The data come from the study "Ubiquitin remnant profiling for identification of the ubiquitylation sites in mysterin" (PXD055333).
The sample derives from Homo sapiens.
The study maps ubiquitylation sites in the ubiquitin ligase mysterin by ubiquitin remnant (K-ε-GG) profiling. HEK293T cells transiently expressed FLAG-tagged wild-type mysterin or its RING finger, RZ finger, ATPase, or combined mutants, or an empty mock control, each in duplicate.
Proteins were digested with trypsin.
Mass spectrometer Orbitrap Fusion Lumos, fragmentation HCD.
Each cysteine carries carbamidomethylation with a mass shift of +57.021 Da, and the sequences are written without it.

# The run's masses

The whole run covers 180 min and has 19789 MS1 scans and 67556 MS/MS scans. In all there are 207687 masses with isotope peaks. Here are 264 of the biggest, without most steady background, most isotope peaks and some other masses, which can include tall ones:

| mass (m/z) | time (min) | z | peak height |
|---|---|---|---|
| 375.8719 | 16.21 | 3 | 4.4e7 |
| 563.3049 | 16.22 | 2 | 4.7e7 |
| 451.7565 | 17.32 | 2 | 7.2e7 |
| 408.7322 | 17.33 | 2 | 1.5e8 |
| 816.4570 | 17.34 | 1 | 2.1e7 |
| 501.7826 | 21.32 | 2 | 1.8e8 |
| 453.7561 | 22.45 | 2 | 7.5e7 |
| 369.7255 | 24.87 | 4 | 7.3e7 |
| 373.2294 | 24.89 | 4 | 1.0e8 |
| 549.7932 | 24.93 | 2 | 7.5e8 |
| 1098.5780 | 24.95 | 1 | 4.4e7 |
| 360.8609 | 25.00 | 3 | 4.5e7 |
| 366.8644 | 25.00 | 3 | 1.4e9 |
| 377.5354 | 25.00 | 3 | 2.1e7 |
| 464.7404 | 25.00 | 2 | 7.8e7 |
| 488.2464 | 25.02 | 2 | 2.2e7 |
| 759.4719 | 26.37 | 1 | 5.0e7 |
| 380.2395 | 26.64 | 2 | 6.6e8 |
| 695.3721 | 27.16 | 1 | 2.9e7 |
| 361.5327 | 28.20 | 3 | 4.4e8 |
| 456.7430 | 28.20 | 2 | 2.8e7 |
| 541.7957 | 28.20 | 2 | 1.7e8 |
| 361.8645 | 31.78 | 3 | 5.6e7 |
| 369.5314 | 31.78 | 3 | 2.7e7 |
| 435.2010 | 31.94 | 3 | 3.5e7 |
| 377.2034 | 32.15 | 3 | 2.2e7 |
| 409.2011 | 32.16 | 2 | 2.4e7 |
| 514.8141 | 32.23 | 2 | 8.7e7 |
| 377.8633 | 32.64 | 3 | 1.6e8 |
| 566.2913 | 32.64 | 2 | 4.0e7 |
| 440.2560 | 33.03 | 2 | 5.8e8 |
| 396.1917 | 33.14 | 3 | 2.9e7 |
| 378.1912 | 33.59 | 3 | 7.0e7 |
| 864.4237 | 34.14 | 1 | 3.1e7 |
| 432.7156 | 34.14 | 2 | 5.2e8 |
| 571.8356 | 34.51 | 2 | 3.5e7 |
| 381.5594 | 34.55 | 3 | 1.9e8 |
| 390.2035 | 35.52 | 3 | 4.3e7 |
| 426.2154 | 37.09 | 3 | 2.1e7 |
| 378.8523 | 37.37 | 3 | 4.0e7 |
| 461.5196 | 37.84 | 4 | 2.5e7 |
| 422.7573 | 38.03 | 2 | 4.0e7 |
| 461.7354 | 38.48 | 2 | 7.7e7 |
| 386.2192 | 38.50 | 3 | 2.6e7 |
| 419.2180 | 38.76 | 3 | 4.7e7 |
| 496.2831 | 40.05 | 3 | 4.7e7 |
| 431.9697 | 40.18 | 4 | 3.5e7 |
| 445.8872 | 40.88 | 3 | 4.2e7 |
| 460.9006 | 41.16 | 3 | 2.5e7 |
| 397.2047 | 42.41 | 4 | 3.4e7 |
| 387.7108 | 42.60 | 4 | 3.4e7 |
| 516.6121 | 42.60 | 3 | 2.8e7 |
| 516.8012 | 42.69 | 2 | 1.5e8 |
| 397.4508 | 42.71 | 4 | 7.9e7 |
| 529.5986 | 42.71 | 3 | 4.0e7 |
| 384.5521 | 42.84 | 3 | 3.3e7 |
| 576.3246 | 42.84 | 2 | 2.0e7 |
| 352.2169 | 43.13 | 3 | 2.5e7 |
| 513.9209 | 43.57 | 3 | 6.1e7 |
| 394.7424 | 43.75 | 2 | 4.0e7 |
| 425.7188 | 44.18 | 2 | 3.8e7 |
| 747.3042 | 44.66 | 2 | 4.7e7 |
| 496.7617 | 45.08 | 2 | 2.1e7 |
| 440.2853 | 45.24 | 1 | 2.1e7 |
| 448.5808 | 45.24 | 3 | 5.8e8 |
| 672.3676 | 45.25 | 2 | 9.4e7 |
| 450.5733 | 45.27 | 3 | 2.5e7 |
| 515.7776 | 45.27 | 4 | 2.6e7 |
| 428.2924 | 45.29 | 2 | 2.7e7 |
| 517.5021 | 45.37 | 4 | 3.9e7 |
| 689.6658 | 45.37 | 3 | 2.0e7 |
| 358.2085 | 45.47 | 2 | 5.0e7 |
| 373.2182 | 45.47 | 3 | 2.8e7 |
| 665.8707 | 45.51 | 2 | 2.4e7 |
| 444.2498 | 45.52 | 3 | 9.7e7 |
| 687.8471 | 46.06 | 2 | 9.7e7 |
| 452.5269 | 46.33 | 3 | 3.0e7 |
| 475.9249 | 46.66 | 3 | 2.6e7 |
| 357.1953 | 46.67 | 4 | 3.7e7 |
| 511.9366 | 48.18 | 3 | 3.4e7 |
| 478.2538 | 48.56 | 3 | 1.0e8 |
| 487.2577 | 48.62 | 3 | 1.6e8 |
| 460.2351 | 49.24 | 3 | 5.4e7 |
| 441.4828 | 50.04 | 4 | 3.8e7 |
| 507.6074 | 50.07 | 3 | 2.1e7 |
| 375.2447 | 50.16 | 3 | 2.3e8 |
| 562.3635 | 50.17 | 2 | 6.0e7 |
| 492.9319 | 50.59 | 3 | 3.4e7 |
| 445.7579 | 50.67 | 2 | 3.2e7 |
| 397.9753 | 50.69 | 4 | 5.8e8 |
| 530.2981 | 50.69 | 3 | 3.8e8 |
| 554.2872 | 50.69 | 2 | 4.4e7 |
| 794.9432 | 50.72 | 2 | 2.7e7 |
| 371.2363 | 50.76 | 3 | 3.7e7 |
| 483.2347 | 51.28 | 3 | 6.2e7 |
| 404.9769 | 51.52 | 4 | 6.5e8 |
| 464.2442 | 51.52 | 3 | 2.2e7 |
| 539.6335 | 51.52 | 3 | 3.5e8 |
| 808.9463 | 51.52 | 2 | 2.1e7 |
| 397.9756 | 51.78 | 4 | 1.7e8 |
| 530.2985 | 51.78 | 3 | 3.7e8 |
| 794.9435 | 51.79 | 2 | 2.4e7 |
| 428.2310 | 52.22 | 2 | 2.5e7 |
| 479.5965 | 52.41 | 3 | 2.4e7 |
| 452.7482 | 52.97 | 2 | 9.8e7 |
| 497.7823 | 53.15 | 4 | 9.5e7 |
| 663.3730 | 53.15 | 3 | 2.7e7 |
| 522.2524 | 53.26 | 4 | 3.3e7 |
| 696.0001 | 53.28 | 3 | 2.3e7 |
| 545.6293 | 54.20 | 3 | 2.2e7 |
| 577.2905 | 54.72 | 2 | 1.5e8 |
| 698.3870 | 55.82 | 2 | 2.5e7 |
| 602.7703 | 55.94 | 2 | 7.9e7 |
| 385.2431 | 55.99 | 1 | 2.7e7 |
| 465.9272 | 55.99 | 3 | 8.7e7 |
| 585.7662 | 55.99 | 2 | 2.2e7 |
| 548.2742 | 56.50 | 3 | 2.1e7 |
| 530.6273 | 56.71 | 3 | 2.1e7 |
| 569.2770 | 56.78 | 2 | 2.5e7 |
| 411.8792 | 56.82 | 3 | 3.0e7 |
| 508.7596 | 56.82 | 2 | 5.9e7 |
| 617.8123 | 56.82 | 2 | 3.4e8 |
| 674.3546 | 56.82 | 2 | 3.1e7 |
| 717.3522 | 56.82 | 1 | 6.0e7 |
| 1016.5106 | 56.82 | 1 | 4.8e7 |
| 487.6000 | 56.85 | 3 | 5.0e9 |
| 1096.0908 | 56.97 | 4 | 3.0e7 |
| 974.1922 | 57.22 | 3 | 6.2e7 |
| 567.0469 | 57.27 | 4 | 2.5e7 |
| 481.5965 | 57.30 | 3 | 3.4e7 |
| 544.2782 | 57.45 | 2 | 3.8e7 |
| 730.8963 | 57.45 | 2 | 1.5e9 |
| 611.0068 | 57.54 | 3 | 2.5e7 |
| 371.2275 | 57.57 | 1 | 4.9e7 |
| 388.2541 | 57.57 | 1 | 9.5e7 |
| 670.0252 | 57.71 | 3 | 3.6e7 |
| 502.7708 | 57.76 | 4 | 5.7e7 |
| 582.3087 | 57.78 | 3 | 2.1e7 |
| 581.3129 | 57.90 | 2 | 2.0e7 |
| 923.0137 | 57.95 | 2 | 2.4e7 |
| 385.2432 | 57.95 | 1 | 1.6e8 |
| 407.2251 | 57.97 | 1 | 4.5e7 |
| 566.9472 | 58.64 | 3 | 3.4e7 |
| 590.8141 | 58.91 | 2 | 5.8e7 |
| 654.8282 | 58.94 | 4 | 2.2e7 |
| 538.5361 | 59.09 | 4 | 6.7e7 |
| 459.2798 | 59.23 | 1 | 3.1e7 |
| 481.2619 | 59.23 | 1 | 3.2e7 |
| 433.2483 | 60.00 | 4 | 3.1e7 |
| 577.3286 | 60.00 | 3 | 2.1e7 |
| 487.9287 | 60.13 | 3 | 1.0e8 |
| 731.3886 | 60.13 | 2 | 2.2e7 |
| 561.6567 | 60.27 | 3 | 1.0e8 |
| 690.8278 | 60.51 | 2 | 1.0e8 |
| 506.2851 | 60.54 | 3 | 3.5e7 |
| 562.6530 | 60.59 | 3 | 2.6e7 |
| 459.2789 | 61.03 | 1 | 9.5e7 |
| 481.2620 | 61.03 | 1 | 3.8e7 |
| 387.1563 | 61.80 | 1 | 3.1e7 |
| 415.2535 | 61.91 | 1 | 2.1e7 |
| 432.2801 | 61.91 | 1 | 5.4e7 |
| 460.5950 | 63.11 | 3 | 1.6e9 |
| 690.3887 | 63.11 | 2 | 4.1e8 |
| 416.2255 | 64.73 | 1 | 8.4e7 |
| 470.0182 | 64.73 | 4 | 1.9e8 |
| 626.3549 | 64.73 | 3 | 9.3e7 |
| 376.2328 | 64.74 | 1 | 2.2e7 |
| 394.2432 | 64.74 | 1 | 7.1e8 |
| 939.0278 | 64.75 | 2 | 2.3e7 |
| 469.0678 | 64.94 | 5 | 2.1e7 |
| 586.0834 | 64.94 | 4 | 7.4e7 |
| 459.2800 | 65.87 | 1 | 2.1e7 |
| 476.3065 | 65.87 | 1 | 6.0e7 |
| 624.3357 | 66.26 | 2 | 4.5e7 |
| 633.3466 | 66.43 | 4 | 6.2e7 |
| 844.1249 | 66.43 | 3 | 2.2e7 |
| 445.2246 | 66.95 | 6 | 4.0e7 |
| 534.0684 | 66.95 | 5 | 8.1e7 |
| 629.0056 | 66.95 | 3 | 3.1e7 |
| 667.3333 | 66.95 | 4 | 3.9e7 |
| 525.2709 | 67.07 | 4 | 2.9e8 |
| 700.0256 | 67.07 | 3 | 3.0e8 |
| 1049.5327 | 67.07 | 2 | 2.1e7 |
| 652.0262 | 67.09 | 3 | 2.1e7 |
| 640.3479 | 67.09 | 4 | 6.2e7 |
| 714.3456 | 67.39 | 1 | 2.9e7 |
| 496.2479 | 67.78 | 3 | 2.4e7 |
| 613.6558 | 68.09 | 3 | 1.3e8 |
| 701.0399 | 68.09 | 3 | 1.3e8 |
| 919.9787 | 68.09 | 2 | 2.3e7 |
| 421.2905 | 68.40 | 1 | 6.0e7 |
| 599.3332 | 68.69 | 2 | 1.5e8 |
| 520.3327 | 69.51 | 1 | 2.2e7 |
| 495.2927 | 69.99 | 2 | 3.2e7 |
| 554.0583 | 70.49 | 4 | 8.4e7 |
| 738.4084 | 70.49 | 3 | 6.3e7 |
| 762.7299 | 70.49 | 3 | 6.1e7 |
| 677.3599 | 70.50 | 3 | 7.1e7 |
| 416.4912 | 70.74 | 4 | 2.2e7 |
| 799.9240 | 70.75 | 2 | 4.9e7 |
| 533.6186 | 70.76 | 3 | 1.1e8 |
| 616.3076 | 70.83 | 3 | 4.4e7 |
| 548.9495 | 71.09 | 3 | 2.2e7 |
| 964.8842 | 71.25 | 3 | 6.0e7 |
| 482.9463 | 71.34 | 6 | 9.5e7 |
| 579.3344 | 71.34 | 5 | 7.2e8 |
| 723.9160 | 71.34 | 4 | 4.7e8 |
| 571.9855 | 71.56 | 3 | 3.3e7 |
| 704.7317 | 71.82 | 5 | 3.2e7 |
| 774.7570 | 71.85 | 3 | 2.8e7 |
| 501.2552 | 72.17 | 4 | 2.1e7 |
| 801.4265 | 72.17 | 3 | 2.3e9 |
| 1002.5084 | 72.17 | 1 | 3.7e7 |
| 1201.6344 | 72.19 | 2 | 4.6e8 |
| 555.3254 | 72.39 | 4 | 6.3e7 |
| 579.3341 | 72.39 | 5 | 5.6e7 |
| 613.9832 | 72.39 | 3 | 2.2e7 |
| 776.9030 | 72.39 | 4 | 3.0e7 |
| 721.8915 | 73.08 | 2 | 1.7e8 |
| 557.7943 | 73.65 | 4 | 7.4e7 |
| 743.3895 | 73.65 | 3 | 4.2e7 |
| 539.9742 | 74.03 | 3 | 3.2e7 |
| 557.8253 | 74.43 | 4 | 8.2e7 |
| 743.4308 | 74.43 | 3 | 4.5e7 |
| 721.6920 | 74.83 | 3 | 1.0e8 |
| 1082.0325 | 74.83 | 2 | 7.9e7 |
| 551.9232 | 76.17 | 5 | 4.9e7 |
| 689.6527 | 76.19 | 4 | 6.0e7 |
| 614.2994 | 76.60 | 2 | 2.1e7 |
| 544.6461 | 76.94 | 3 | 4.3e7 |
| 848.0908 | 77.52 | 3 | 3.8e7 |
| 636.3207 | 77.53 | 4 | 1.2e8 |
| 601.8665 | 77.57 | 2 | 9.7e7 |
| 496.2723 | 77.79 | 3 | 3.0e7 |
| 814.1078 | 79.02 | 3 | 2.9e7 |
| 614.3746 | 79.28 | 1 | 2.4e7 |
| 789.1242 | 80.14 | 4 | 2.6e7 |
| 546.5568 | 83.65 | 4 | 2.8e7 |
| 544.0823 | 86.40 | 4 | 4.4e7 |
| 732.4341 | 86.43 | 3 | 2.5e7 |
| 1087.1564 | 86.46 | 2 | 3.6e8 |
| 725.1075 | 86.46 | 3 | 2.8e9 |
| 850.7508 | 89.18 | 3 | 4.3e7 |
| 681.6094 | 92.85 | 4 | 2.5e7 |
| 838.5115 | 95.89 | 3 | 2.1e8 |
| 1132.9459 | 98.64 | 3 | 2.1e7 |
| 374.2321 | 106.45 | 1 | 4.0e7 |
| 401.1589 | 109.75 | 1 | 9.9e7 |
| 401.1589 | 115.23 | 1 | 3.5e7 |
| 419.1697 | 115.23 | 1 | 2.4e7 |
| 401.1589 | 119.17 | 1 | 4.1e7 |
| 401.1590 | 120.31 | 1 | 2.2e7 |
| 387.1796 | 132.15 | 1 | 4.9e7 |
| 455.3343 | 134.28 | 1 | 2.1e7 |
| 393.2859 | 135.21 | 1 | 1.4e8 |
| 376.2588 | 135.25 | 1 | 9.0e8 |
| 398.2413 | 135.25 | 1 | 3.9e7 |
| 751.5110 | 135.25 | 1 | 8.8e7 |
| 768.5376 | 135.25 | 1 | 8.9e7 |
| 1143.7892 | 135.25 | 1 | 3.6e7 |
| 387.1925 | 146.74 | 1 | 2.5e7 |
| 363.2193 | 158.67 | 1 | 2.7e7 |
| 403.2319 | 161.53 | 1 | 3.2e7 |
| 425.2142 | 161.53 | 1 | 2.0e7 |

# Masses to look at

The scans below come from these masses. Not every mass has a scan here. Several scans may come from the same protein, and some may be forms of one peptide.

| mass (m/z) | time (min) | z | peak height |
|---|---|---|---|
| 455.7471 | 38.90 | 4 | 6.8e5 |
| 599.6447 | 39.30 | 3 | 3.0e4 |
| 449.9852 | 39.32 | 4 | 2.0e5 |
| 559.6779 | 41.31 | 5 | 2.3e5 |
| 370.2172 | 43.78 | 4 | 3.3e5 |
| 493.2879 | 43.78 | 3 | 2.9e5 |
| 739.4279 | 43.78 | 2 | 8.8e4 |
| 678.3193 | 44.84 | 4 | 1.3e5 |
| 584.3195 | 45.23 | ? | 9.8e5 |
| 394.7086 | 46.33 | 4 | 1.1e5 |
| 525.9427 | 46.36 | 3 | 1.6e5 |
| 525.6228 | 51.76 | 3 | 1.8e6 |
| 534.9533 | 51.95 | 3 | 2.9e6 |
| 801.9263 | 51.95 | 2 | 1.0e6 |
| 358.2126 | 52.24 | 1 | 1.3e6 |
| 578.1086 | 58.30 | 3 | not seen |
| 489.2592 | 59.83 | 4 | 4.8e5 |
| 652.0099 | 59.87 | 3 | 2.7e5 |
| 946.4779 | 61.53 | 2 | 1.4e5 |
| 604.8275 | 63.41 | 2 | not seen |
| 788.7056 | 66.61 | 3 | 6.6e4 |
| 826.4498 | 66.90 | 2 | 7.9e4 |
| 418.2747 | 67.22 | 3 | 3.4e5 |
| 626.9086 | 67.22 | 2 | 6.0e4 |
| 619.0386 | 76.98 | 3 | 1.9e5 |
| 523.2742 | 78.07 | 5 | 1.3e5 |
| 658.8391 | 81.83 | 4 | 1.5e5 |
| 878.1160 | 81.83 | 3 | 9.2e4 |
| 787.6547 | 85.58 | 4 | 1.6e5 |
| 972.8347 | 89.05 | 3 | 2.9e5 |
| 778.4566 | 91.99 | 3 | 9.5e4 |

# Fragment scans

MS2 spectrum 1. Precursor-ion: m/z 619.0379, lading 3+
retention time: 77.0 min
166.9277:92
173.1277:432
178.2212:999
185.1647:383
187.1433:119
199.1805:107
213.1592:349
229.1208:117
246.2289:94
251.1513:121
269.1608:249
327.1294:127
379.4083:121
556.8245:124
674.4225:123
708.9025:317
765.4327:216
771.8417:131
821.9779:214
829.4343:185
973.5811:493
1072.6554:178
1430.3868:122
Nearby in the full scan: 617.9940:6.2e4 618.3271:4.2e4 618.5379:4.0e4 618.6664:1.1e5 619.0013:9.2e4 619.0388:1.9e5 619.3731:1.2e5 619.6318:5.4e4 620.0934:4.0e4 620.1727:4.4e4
Ion assignments: 674.4225 y6; 973.5811 y8; 1072.6554 y9; 708.9025 y13(2+); 765.4327 y14(2+); 821.9779 y15(2+); 213.1592 b2; 185.1647 a2
Peptide call: LVLLGESAVGK(+114.04)SSLVLR, probability 0.90
Source protein: Ras-related protein Rab-5C (RAB5C, P51148) (or a close relative)

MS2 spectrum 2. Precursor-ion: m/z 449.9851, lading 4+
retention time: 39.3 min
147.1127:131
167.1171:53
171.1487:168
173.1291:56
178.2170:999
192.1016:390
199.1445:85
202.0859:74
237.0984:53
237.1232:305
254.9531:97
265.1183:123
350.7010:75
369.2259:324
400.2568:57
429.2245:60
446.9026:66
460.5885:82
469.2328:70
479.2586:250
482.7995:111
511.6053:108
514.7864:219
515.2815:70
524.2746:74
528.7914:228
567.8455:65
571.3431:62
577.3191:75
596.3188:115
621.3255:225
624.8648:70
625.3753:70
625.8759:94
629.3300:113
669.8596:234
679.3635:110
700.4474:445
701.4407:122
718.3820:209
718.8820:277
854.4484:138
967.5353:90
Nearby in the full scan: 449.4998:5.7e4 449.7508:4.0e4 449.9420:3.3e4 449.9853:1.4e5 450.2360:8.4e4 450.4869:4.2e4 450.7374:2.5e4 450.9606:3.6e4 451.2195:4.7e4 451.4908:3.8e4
Ion assignments: 369.2259 y3; 854.4484 y7; 967.5353 y8; 621.3255 y10(2+); 669.8596 y11(2+); 446.9026 y11(3+); 718.3820 y12(2+); 479.2586 y12(3+); 511.6053 y13(3+); 265.1183 b2; 237.1232 a2; 429.2245 internal PPPH; 469.2328 internal PPHH; 679.3635 internal PPPHHI; 718.8820 y12(2+) isotope
Peptide call: YTPPPHHIGK(+114.04)GEPRP, probability 0.99
Source protein: NADH dehydrogenase [ubiquinone] iron-sulfur protein 5 (NDUFS5, O43920)

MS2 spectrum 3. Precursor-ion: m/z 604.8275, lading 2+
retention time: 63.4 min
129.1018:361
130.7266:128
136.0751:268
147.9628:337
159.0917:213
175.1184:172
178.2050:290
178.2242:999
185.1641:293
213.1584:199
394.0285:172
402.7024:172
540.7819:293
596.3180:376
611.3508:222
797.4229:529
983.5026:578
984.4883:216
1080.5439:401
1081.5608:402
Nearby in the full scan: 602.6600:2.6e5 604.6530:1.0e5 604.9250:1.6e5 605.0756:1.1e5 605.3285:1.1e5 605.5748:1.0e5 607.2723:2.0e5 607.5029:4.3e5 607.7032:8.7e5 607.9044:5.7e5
Ion assignments: 175.1184 y1; 611.3508 y4; 797.4229 y5; 983.5026 y6; 1080.5439 y7; 540.7819 y7(2+); 596.3180 prec-NH3(2+); 159.0917 imm(W)
Peptide call: KPWWWHLR, probability 0.99
Source protein: Cystathionine beta-synthase (CBS, P35520)

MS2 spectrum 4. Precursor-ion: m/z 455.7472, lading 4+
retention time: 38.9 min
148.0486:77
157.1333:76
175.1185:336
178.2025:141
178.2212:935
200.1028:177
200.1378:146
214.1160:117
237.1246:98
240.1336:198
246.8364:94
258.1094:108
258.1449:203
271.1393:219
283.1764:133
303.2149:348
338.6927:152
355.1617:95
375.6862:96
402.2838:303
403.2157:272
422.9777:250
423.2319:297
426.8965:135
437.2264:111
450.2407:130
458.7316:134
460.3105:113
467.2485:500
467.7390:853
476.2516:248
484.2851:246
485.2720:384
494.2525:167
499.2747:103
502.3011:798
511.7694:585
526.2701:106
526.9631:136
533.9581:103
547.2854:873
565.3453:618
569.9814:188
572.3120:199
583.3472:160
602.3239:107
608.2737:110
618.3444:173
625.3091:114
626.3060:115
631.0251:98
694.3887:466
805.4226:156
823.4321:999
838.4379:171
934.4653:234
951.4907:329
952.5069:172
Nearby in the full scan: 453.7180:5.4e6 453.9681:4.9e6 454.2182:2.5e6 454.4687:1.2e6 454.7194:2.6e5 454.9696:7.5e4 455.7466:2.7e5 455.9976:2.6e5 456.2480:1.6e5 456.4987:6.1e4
Ion assignments: 175.1185 y1; 303.2149 y2; 402.2838 y3; 565.3453 y4; 283.1764 y4(2+); 694.3887 y5; 823.4321 y6; 951.4907 y7; 476.2516 y7(2+); 511.7694 y8(2+); 547.2854 y9(2+); 258.1449 b2; 485.2720 b4; 499.2747 b8(2+); 338.6927 y5-H2O(2+); 805.4226 y6-H2O; 403.2157 y6-H2O(2+); 934.4653 y7-NH3; 467.2485 y7-H2O(2+); 467.7390 y7-NH3(2+); 240.1336 b2-H2O; 355.1617 b3-NH3; 200.1028 internal AQ; 258.1094 internal QE; 271.1393 internal AAQ
Peptide call: KENLK(+114.04)AAQEEYVKR, probability 0.98
Source protein: Fructose-bisphosphate aldolase A (ALDOA, P04075)

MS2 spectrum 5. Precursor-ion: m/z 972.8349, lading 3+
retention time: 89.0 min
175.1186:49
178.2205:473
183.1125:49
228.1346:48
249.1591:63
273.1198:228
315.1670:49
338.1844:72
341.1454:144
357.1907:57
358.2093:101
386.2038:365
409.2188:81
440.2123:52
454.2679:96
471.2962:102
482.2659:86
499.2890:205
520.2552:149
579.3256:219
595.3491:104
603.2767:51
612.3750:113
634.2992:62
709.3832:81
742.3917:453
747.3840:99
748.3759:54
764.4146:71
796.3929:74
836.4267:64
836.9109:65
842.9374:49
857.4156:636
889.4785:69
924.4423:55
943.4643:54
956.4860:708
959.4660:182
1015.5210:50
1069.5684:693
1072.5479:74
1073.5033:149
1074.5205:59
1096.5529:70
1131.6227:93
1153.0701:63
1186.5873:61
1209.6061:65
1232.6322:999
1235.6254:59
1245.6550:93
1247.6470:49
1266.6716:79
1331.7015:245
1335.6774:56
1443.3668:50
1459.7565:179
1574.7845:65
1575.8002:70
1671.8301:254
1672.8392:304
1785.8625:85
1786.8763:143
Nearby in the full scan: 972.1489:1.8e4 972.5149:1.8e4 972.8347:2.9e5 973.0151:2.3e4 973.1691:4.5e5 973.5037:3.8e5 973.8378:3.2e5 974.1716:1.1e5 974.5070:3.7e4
Ion assignments: 175.1186 y1; 338.1844 y2; 409.2188 y3; 579.3256 y5; 742.3917 y6; 857.4156 y7; 956.4860 y8; 1069.5684 y9; 1232.6322 y10; 1331.7015 y11; 1459.7565 y12; 1574.7845 y13; 1671.8301 y14; 836.4267 y14(2+); 1785.8625 y15; 1153.0701 y18(2+); 1209.6061 y19(2+); 273.1198 b3; 386.2038 b4; 499.2890 b5; 612.3750 b6; 889.4785 b8; 1131.6227 b9; 1245.6550 b10; 842.9374 b14(2+); 482.2659 b5-NH3; 595.3491 b6-NH3; 709.3832 b7-NH3; 358.2093 a4; 471.2962 a5; 228.1346 internal NL; 315.1670 internal SNL; 341.1454 internal PDQ; 357.1907 internal K(+114.04)N; 440.2123 internal PDQV; 520.2552 internal NYK(+114.04); 603.2767 internal PDQVY; 634.2992 internal NYK(+114.04)N; 1575.8002 y13 isotope; 1672.8392 y14 isotope; 1786.8763 y15 isotope
Peptide call: ASNLLLNYK(+114.04)NPDQVYLVDYGLAYR, probability 0.99
Source protein: Serine/threonine-protein kinase VRK1 (VRK1, Q99986)

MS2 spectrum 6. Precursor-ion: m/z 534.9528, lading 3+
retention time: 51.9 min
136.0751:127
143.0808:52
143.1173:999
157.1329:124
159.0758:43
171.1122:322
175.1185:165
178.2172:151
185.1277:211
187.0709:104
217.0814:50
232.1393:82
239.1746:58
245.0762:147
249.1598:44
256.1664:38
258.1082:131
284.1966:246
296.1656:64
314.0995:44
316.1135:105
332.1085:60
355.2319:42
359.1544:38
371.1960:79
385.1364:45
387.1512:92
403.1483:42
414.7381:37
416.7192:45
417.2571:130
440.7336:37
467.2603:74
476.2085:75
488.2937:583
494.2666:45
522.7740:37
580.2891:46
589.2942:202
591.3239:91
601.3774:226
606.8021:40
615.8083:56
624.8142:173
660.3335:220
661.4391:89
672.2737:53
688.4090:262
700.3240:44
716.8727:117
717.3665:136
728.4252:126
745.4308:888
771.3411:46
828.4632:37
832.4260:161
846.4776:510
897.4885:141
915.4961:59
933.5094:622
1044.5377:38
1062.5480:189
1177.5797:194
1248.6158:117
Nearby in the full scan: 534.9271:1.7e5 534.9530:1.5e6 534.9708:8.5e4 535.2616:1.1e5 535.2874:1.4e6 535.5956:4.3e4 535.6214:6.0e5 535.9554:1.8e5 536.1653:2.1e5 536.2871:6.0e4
Ion assignments: 175.1185 y1; 417.2571 y2; 488.2937 y3; 601.3774 y4; 688.4090 y5; 745.4308 y6; 846.4776 y7; 933.5094 y8; 467.2603 y8(2+); 1062.5480 y9; 1177.5797 y10; 589.2942 y10(2+); 1248.6158 y11; 624.8142 y11(2+); 660.3335 y12(2+); 716.8727 y13(2+); 171.1122 b2; 284.1966 b3; 355.2319 b4; 828.4632 y7-H2O; 414.7381 y7-H2O(2+); 915.4961 y8-H2O; 1044.5377 y9-H2O; 522.7740 y9-H2O(2+); 580.2891 y10-H2O(2+); 615.8083 y11-H2O(2+); 143.1173 a2; 143.0808 internal AA; 157.1329 internal LA-CO; 159.0758 internal TG; 185.1277 internal LA; 187.0709 internal AD; 217.0814 internal ES; 245.0762 internal DE; 256.1664 internal LAA; 258.1082 internal AAD; 314.0995 internal DES-H2O; 316.1135 internal ADE; 332.1085 internal DES; 387.1512 internal AADE; 403.1483 internal ADES
Peptide call: GILAADESTGSIAK(+114.04)R, probability 0.99
Source protein: Fructose-bisphosphate aldolase A (ALDOA, P04075)

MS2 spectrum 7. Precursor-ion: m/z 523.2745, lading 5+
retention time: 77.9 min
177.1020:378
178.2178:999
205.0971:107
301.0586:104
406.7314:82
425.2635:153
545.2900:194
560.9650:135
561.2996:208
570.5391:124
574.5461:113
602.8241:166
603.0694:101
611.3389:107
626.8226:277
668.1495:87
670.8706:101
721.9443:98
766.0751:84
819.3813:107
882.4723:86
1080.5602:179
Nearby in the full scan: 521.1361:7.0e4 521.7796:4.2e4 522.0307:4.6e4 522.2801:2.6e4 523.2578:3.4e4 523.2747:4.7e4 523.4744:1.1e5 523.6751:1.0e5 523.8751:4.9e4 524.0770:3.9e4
Ion assignments: 425.2635 y3; 611.3389 y4; 1080.5602 y7; 560.9650 y11(3+); 205.0971 b2; 819.3813 b7; 177.1020 a2; 561.2996 y11(3+) isotope
Peptide call: GFLKEEDLTEKK(+114.04)PWWWHLR, probability 0.40; else GFLKEEDLTEK(+114.04)KPWWWHLR, probability 0.35; else GFLK(+114.04)EEDLTEKKPWWWHLR, probability 0.10
These differ only in where the modification sits.
Source protein: Cystathionine beta-synthase (CBS, P35520)

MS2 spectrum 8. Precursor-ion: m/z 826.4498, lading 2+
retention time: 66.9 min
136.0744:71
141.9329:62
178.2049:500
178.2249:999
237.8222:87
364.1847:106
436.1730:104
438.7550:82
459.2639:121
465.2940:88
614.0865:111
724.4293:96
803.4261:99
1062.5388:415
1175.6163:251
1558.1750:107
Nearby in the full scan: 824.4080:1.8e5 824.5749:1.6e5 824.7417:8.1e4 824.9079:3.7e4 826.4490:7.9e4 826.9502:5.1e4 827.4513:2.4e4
Ion assignments: 803.4261 y6; 1062.5388 y9; 1175.6163 y10; 364.1847 b3; 459.2639 b4-H2O; 136.0744 imm(Y)
Peptide call: LYSILGTTLK(+114.04)DEGK, probability 0.85; else LYSILGTTLKDEGK(+114.04), probability 0.05
These differ only in where the modification sits.
Source protein: WD repeat-containing protein 1 (WDR1, O75083)

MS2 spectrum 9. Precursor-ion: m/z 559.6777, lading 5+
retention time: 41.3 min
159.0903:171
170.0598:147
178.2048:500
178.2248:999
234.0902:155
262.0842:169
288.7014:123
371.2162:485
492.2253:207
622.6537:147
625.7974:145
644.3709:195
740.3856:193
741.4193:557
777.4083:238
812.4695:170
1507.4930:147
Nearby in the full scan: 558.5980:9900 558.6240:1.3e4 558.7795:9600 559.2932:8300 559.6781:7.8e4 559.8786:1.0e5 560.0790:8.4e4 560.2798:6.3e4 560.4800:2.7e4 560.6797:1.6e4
Ion assignments: 644.3709 y5; 741.4193 y6; 371.2162 y6(2+); 812.4695 y7; 740.3856 y20(3+); 262.0842 b2; 234.0902 a2; 159.0903 imm(W)
Peptide call: CTWQLGRPASESPHHHTAPAK(+114.04)SPK, probability 0.55
Source protein: Cystathionine beta-synthase (CBS, P35520), if the peptide is right

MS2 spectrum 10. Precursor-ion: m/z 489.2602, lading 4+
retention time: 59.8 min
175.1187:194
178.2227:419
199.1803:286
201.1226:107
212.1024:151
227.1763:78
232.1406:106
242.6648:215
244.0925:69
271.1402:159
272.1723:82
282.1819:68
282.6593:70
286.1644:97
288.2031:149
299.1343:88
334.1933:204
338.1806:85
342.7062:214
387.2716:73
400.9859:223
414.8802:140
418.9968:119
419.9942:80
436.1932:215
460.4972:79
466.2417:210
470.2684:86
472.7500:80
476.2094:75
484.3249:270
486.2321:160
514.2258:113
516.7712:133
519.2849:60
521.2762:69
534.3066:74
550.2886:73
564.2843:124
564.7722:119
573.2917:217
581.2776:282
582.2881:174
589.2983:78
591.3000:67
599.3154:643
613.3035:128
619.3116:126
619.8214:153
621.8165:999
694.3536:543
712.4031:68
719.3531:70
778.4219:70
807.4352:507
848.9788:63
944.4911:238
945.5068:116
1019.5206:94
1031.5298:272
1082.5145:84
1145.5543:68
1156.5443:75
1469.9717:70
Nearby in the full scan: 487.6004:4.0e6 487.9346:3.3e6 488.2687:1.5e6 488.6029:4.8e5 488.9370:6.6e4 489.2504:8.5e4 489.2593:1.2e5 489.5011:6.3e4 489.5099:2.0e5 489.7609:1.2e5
Ion assignments: 175.1187 y1; 338.1806 y2; 466.2417 y3; 581.2776 y4; 694.3536 y5; 807.4352 y6; 944.4911 y7; 472.7500 y7(2+); 1031.5298 y8; 1145.5543 y9; 573.2917 y9(2+); 621.8165 y10(2+); 414.8802 y10(3+); 470.2684 b3; 599.3154 b4; 712.4031 b5; 564.2843 y9-H2O(2+); 564.7722 y9-NH3(2+); 613.3035 y10-NH3(2+); 582.2881 b4-NH3; 199.1803 internal IL-CO; 212.1024 internal PN; 227.1763 internal IL; 244.0925 internal NE; 299.1343 internal PNS; 436.1932 internal PNSH; 486.2321 internal K(+114.04)NE
Peptide call: LK(+114.04)NEIPNSHILDQYR, probability 0.99
Source protein: Cystathionine beta-synthase (CBS, P35520)

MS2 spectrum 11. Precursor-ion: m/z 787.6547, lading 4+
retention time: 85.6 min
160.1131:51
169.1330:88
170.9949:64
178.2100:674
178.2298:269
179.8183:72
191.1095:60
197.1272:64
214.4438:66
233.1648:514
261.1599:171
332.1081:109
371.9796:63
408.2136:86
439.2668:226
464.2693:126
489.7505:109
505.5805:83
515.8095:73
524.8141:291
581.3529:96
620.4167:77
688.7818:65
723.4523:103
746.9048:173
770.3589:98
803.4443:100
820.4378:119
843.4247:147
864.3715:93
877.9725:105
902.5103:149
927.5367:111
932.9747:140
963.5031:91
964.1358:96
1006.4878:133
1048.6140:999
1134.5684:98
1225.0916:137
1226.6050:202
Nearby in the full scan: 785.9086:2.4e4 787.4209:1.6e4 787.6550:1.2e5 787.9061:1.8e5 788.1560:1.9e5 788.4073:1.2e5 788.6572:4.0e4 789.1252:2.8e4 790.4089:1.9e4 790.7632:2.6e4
Ion assignments: 723.4523 y6; 1048.6140 y9; 524.8141 y9(2+); 581.3529 y10(2+); 746.9048 y13(2+); 820.4378 y14(2+); 1225.0916 y20(2+); 261.1599 b2; 515.8095 y9-H2O(2+); 932.9747 y16-NH3(2+); 439.2668 b4-H2O; 233.1648 a2; 169.1330 internal PV-CO; 197.1272 internal PV; 332.1081 internal SDE
Peptide call: FIPVK(+114.04)PCFYQNFSDEIPVEHQVLVK, probability 0.90
Source protein: Secretory carrier-associated membrane protein 4 (SCAMP4, Q969E2)

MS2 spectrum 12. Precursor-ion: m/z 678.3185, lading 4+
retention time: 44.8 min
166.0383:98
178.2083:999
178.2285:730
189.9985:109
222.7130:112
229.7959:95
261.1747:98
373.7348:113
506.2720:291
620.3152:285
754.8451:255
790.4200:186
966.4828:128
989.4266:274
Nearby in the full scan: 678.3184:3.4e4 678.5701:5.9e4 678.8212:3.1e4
Ion assignments: 506.2720 y4; 620.3152 y5; 790.4200 y7; 754.8451 b13(2+); 989.4266 b20(2+)
Peptide call: GYHCTAHK(+114.04)EVGPGPGGGGSGINPAYR, probability 0.60
Source protein: Tumor necrosis factor receptor superfamily member 19L (RELT, Q969Z4), if the peptide is right

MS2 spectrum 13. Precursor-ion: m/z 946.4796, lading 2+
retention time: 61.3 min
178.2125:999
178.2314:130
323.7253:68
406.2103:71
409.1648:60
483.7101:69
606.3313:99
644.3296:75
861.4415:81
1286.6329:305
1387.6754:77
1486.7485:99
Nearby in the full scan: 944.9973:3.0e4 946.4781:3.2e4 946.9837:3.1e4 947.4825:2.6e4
Ion assignments: 1286.6329 y12; 1387.6754 y13; 1486.7485 y14; 406.2103 b2; 606.3313 b4
Peptide call: YK(+114.04)VTPPAVTGSPEFER, probability 0.60
Source protein: Microsomal glutathione S-transferase 2 (MGST2, Q99735), if the peptide is right

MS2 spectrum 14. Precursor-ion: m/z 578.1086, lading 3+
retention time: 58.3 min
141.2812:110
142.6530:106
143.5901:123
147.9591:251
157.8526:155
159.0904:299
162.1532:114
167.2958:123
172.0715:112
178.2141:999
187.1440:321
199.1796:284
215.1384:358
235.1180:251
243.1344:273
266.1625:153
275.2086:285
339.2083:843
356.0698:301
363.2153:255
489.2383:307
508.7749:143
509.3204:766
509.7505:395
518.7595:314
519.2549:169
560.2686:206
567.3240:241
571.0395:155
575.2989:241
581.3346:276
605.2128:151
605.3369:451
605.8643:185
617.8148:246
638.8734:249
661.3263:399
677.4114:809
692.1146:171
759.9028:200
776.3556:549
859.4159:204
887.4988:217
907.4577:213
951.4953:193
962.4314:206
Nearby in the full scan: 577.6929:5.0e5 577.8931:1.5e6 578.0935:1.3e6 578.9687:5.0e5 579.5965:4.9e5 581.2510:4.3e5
Ion assignments: none made
Peptide call: no peptide assigned

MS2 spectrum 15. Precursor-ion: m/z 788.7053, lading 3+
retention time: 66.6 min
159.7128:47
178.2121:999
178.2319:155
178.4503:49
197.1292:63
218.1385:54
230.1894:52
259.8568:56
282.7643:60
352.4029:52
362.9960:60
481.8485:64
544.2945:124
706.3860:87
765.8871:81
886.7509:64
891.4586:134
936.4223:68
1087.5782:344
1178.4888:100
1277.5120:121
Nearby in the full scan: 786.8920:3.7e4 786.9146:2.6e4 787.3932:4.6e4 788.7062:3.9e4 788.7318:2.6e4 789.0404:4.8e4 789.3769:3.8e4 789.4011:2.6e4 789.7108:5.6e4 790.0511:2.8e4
Ion assignments: 706.3860 y6; 891.4586 y8; 1087.5782 y10; 544.2945 y10(2+)
Peptide call: LDSK(+114.04)ESCEDVPVANPVSEFK, probability 0.60
Source protein: Serine/threonine-protein kinase Nek4 (NEK4, P51957), if the peptide is right

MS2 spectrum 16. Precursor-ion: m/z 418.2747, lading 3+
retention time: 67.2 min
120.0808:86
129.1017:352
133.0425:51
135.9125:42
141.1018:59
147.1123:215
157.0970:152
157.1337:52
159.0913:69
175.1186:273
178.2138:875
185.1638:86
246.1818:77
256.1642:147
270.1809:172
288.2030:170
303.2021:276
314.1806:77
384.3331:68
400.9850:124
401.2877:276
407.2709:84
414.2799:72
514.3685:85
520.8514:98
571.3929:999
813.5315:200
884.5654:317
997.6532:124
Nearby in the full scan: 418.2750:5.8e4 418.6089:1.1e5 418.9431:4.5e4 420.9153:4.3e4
Ion assignments: 175.1186 y1; 288.2030 y2; 401.2877 y3; 514.3685 y4; 571.3929 y5; 813.5315 y6; 407.2709 y6(2+); 884.5654 y7; 997.6532 y8; 157.0970 b2; 256.1642 b3; 129.1017 a2; 270.1809 internal GVL; 314.1806 internal AK(+114.04)
Peptide call: VGVLAK(+114.04)GLLLR, probability 0.99
Source protein: Zinc finger RNA-binding protein (ZFR, Q96KR1)

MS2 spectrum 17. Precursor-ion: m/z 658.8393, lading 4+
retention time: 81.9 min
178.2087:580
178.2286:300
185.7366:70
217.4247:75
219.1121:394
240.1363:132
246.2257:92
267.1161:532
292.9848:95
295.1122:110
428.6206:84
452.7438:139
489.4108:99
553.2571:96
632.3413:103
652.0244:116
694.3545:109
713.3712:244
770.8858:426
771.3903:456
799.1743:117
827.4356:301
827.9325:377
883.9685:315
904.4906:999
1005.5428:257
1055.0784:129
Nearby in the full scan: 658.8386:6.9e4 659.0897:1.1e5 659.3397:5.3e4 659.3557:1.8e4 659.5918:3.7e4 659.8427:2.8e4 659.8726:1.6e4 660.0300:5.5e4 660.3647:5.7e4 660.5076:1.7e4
Ion assignments: 694.3545 y5; 904.4906 y7; 452.7438 y7(2+); 713.3712 y11(2+); 770.8858 y12(2+); 827.4356 y13(2+); 883.9685 y14(2+); 295.1122 b2; 267.1161 a2; 771.3903 y12(2+) isotope; 827.9325 y13(2+) isotope
Peptide call: YMETVK(+114.04)LLDYTEKPLYENLR, probability 0.90
Source protein: Serine/threonine-protein kinase VRK1 (VRK1, Q99986)

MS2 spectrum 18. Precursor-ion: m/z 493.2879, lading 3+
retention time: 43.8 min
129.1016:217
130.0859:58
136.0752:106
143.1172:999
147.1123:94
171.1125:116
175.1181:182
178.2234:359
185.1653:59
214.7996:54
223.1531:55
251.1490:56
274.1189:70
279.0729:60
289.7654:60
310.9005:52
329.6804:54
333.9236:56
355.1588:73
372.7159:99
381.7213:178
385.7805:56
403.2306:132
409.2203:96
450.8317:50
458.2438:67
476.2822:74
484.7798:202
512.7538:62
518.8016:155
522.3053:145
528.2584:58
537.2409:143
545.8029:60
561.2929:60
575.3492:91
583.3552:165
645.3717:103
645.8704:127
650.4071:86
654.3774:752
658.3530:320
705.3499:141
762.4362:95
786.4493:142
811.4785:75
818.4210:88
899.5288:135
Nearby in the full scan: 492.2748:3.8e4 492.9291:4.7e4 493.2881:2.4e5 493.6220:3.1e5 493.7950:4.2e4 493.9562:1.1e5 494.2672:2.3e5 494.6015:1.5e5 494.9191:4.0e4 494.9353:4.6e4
Ion assignments: 147.1123 y1; 561.2929 y5; 658.3530 y6; 329.6804 y6(2+); 786.4493 y7; 899.5288 y8; 518.8016 y9(2+); 575.3492 y10(2+); 654.3774 y12(2+); 171.1125 b2; 129.1016 y1-H2O; 130.0859 y1-NH3; 645.3717 y12-H2O(2+); 645.8704 y12-NH3(2+); 143.1172 a2; 251.1490 internal LH; 409.2203 internal GTLH
Peptide call: GIGTLHLKPTANQK, probability 0.99
Source protein: Nuclear pore complex protein Nup50 (NUP50, Q9UKX7)

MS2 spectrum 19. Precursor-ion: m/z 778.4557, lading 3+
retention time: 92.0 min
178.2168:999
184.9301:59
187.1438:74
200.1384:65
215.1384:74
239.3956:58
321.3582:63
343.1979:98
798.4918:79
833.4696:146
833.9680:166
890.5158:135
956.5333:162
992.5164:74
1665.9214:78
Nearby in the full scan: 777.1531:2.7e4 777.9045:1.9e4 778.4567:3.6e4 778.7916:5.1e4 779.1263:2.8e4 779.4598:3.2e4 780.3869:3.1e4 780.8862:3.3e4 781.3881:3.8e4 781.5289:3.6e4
Ion assignments: 798.4918 y8; 956.5333 y10; 1665.9214 y16; 833.4696 y16(2+); 215.1384 b2; 343.1979 b3; 187.1438 a2; 833.9680 y16(2+) isotope
Peptide call: TLQVLLPDLAAK(+114.04)ASPAASALIR, probability 0.60
Source protein: Serine/threonine-protein kinase ATR (ATR, Q13535), if the peptide is right

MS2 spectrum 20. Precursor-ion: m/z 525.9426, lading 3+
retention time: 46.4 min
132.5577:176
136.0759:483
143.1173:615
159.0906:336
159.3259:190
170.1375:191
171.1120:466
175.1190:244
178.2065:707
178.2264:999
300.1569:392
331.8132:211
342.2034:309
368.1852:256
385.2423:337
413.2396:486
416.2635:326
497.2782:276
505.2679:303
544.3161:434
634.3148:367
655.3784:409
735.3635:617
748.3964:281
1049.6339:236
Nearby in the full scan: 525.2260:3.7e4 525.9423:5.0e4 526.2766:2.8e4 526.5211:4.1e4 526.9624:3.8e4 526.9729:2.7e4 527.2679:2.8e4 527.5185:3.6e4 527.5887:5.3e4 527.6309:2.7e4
Ion assignments: 175.1190 y1; 505.2679 y4; 634.3148 y5; 735.3635 y6; 368.1852 y6(2+); 655.3784 b5; 300.1569 internal DIA; 159.0906 imm(W)
Peptide call: IK(+114.04)DIAWTEDSKR, probability 0.90
Source protein: WD repeat-containing protein 1 (WDR1, O75083)

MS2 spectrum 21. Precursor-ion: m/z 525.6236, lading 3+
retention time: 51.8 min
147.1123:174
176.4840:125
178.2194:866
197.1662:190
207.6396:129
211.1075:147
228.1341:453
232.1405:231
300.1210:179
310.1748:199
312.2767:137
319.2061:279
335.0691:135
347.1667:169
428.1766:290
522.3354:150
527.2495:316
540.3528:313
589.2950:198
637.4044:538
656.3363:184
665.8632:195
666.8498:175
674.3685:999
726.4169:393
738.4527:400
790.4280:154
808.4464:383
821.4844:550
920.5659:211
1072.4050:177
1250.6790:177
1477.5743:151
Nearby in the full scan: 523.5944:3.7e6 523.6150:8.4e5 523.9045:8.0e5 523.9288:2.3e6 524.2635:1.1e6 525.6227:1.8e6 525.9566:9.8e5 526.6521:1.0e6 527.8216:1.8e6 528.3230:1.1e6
Ion assignments: 147.1123 y1; 310.1748 y2; 522.3354 y4; 821.4844 y6; 920.5659 y7; 1250.6790 y10; 674.3685 y11(2+); 228.1341 b2; 527.2495 b5; 665.8632 y11-NH3(2+); 211.1075 b2-NH3; 300.1210 internal PSD; 428.1766 internal QPSD
Peptide call: VQPSDQVGK(+114.04)VIYK, probability 0.99
Source protein: Cystathionine beta-synthase (CBS, P35520)

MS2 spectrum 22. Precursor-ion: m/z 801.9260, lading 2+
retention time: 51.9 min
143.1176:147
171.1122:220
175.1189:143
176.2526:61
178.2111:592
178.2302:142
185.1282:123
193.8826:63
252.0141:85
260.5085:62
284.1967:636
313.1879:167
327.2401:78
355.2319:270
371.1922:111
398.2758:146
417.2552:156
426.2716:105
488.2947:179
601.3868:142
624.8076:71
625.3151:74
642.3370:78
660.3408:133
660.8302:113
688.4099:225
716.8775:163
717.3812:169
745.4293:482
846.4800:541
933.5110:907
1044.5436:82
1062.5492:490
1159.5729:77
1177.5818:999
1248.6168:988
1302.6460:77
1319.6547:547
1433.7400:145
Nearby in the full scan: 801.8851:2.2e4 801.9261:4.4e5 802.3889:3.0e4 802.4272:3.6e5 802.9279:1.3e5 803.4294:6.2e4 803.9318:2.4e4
The same neutral mass as scan 6, at another charge and at about the same time. Shared peaks include that scan's y6, y7, y8, y9, y10, y11, y11(2+) and y13(2+).
Ion assignments: 175.1189 y1; 417.2552 y2; 488.2947 y3; 688.4099 y5; 745.4293 y6; 846.4800 y7; 933.5110 y8; 1062.5492 y9; 1177.5818 y10; 1248.6168 y11; 624.8076 y11(2+); 1319.6547 y12; 716.8775 y13(2+); 171.1122 b2; 284.1967 b3; 355.2319 b4; 426.2716 b5; 1044.5436 y9-H2O; 1159.5729 y10-H2O; 143.1176 a2; 327.2401 a4; 398.2758 a5; 185.1282 internal LA; 371.1922 internal LAAD; 625.3151 y11(2+) isotope; 717.3812 y13(2+) isotope
Peptide call: GILAADESTGSIAK(+114.04)R, probability 0.99
Source protein: Fructose-bisphosphate aldolase A (ALDOA, P04075)

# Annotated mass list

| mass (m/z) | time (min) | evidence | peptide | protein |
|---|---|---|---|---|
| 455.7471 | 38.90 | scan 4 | KENLK(+114.04)AAQEEYVKR | ALDOA |
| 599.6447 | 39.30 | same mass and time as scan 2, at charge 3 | YTPPPHHIGK(+114.04)GEPRP | NDUFS5 |
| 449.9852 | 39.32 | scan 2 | YTPPPHHIGK(+114.04)GEPRP | NDUFS5 |
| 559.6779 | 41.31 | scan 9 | CTWQLGRPASESPHHHTAPAK(+114.04)SPK (uncertain) | CBS, if the peptide is right |
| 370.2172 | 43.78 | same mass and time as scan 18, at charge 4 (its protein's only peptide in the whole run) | GIGTLHLKPTANQK | NUP50 (rests on one peptide) |
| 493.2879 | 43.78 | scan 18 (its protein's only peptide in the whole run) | GIGTLHLKPTANQK | NUP50 (rests on one peptide) |
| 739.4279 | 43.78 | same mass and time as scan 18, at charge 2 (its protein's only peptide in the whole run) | GIGTLHLKPTANQK | NUP50 (rests on one peptide) |
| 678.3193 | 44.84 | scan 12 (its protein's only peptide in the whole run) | GYHCTAHK(+114.04)EVGPGPGGGGSGINPAYR (uncertain) | RELT, if the peptide is right (rests on one peptide) |
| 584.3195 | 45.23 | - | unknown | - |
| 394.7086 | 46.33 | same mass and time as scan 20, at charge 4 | IK(+114.04)DIAWTEDSKR | WDR1 |
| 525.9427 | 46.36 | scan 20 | IK(+114.04)DIAWTEDSKR | WDR1 |
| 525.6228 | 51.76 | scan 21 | VQPSDQVGK(+114.04)VIYK | CBS |
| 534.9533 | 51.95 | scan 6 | GILAADESTGSIAK(+114.04)R | ALDOA |
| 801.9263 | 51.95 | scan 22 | GILAADESTGSIAK(+114.04)R | ALDOA |
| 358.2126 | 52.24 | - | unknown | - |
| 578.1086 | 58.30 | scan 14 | unknown | - |
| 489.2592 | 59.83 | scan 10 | LK(+114.04)NEIPNSHILDQYR | CBS |
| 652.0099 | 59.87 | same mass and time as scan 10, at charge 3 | LK(+114.04)NEIPNSHILDQYR | CBS |
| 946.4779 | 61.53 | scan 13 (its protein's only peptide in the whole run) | YK(+114.04)VTPPAVTGSPEFER (uncertain) | MGST2, if the peptide is right (rests on one peptide) |
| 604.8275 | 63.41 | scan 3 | KPWWWHLR | CBS |
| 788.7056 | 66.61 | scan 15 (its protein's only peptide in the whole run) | LDSK(+114.04)ESCEDVPVANPVSEFK (uncertain) | NEK4, if the peptide is right (rests on one peptide) |
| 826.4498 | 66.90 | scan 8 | LYSILGTTLK(+114.04)DEGK (site uncertain) | WDR1 |
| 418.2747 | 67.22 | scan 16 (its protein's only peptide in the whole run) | VGVLAK(+114.04)GLLLR | ZFR (rests on one peptide) |
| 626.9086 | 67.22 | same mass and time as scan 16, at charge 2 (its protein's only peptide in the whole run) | VGVLAK(+114.04)GLLLR | ZFR (rests on one peptide) |
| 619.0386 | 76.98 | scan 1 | LVLLGESAVGK(+114.04)SSLVLR | RAB5C (or a close relative) |
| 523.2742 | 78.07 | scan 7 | GFLKEEDLTEKK(+114.04)PWWWHLR (site uncertain) | CBS |
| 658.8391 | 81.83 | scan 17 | YMETVK(+114.04)LLDYTEKPLYENLR | VRK1 |
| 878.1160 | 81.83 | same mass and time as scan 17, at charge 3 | YMETVK(+114.04)LLDYTEKPLYENLR | VRK1 |
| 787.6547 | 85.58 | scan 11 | FIPVK(+114.04)PCFYQNFSDEIPVEHQVLVK | SCAMP4 |
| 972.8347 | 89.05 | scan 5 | ASNLLLNYK(+114.04)NPDQVYLVDYGLAYR | VRK1 |
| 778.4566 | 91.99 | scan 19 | TLQVLLPDLAAK(+114.04)ASPAASALIR (uncertain) | ATR, if the peptide is right |

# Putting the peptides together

- Scans 3, 7, 10 and 21: 4 peptides of Cystathionine beta-synthase (CBS, P35520). These scans cover residues 210-224, 395-413 and 473-485 of its 551 residues. Scan 9 may belong here too.
- Scans 4, 6 and 22: 2 peptides of Fructose-bisphosphate aldolase A (ALDOA, P04075). These scans cover residues 29-43 and 318-331 of its 364 residues.
- Scans 5 and 17: 2 peptides of Serine/threonine-protein kinase VRK1 (VRK1, Q99986). These scans cover residues 180-203 and 302-321 of its 396 residues.
- Scans 8 and 20: 2 peptides of WD repeat-containing protein 1 (WDR1, O75083). These scans cover residues 105-116 and 471-484 of its 606 residues.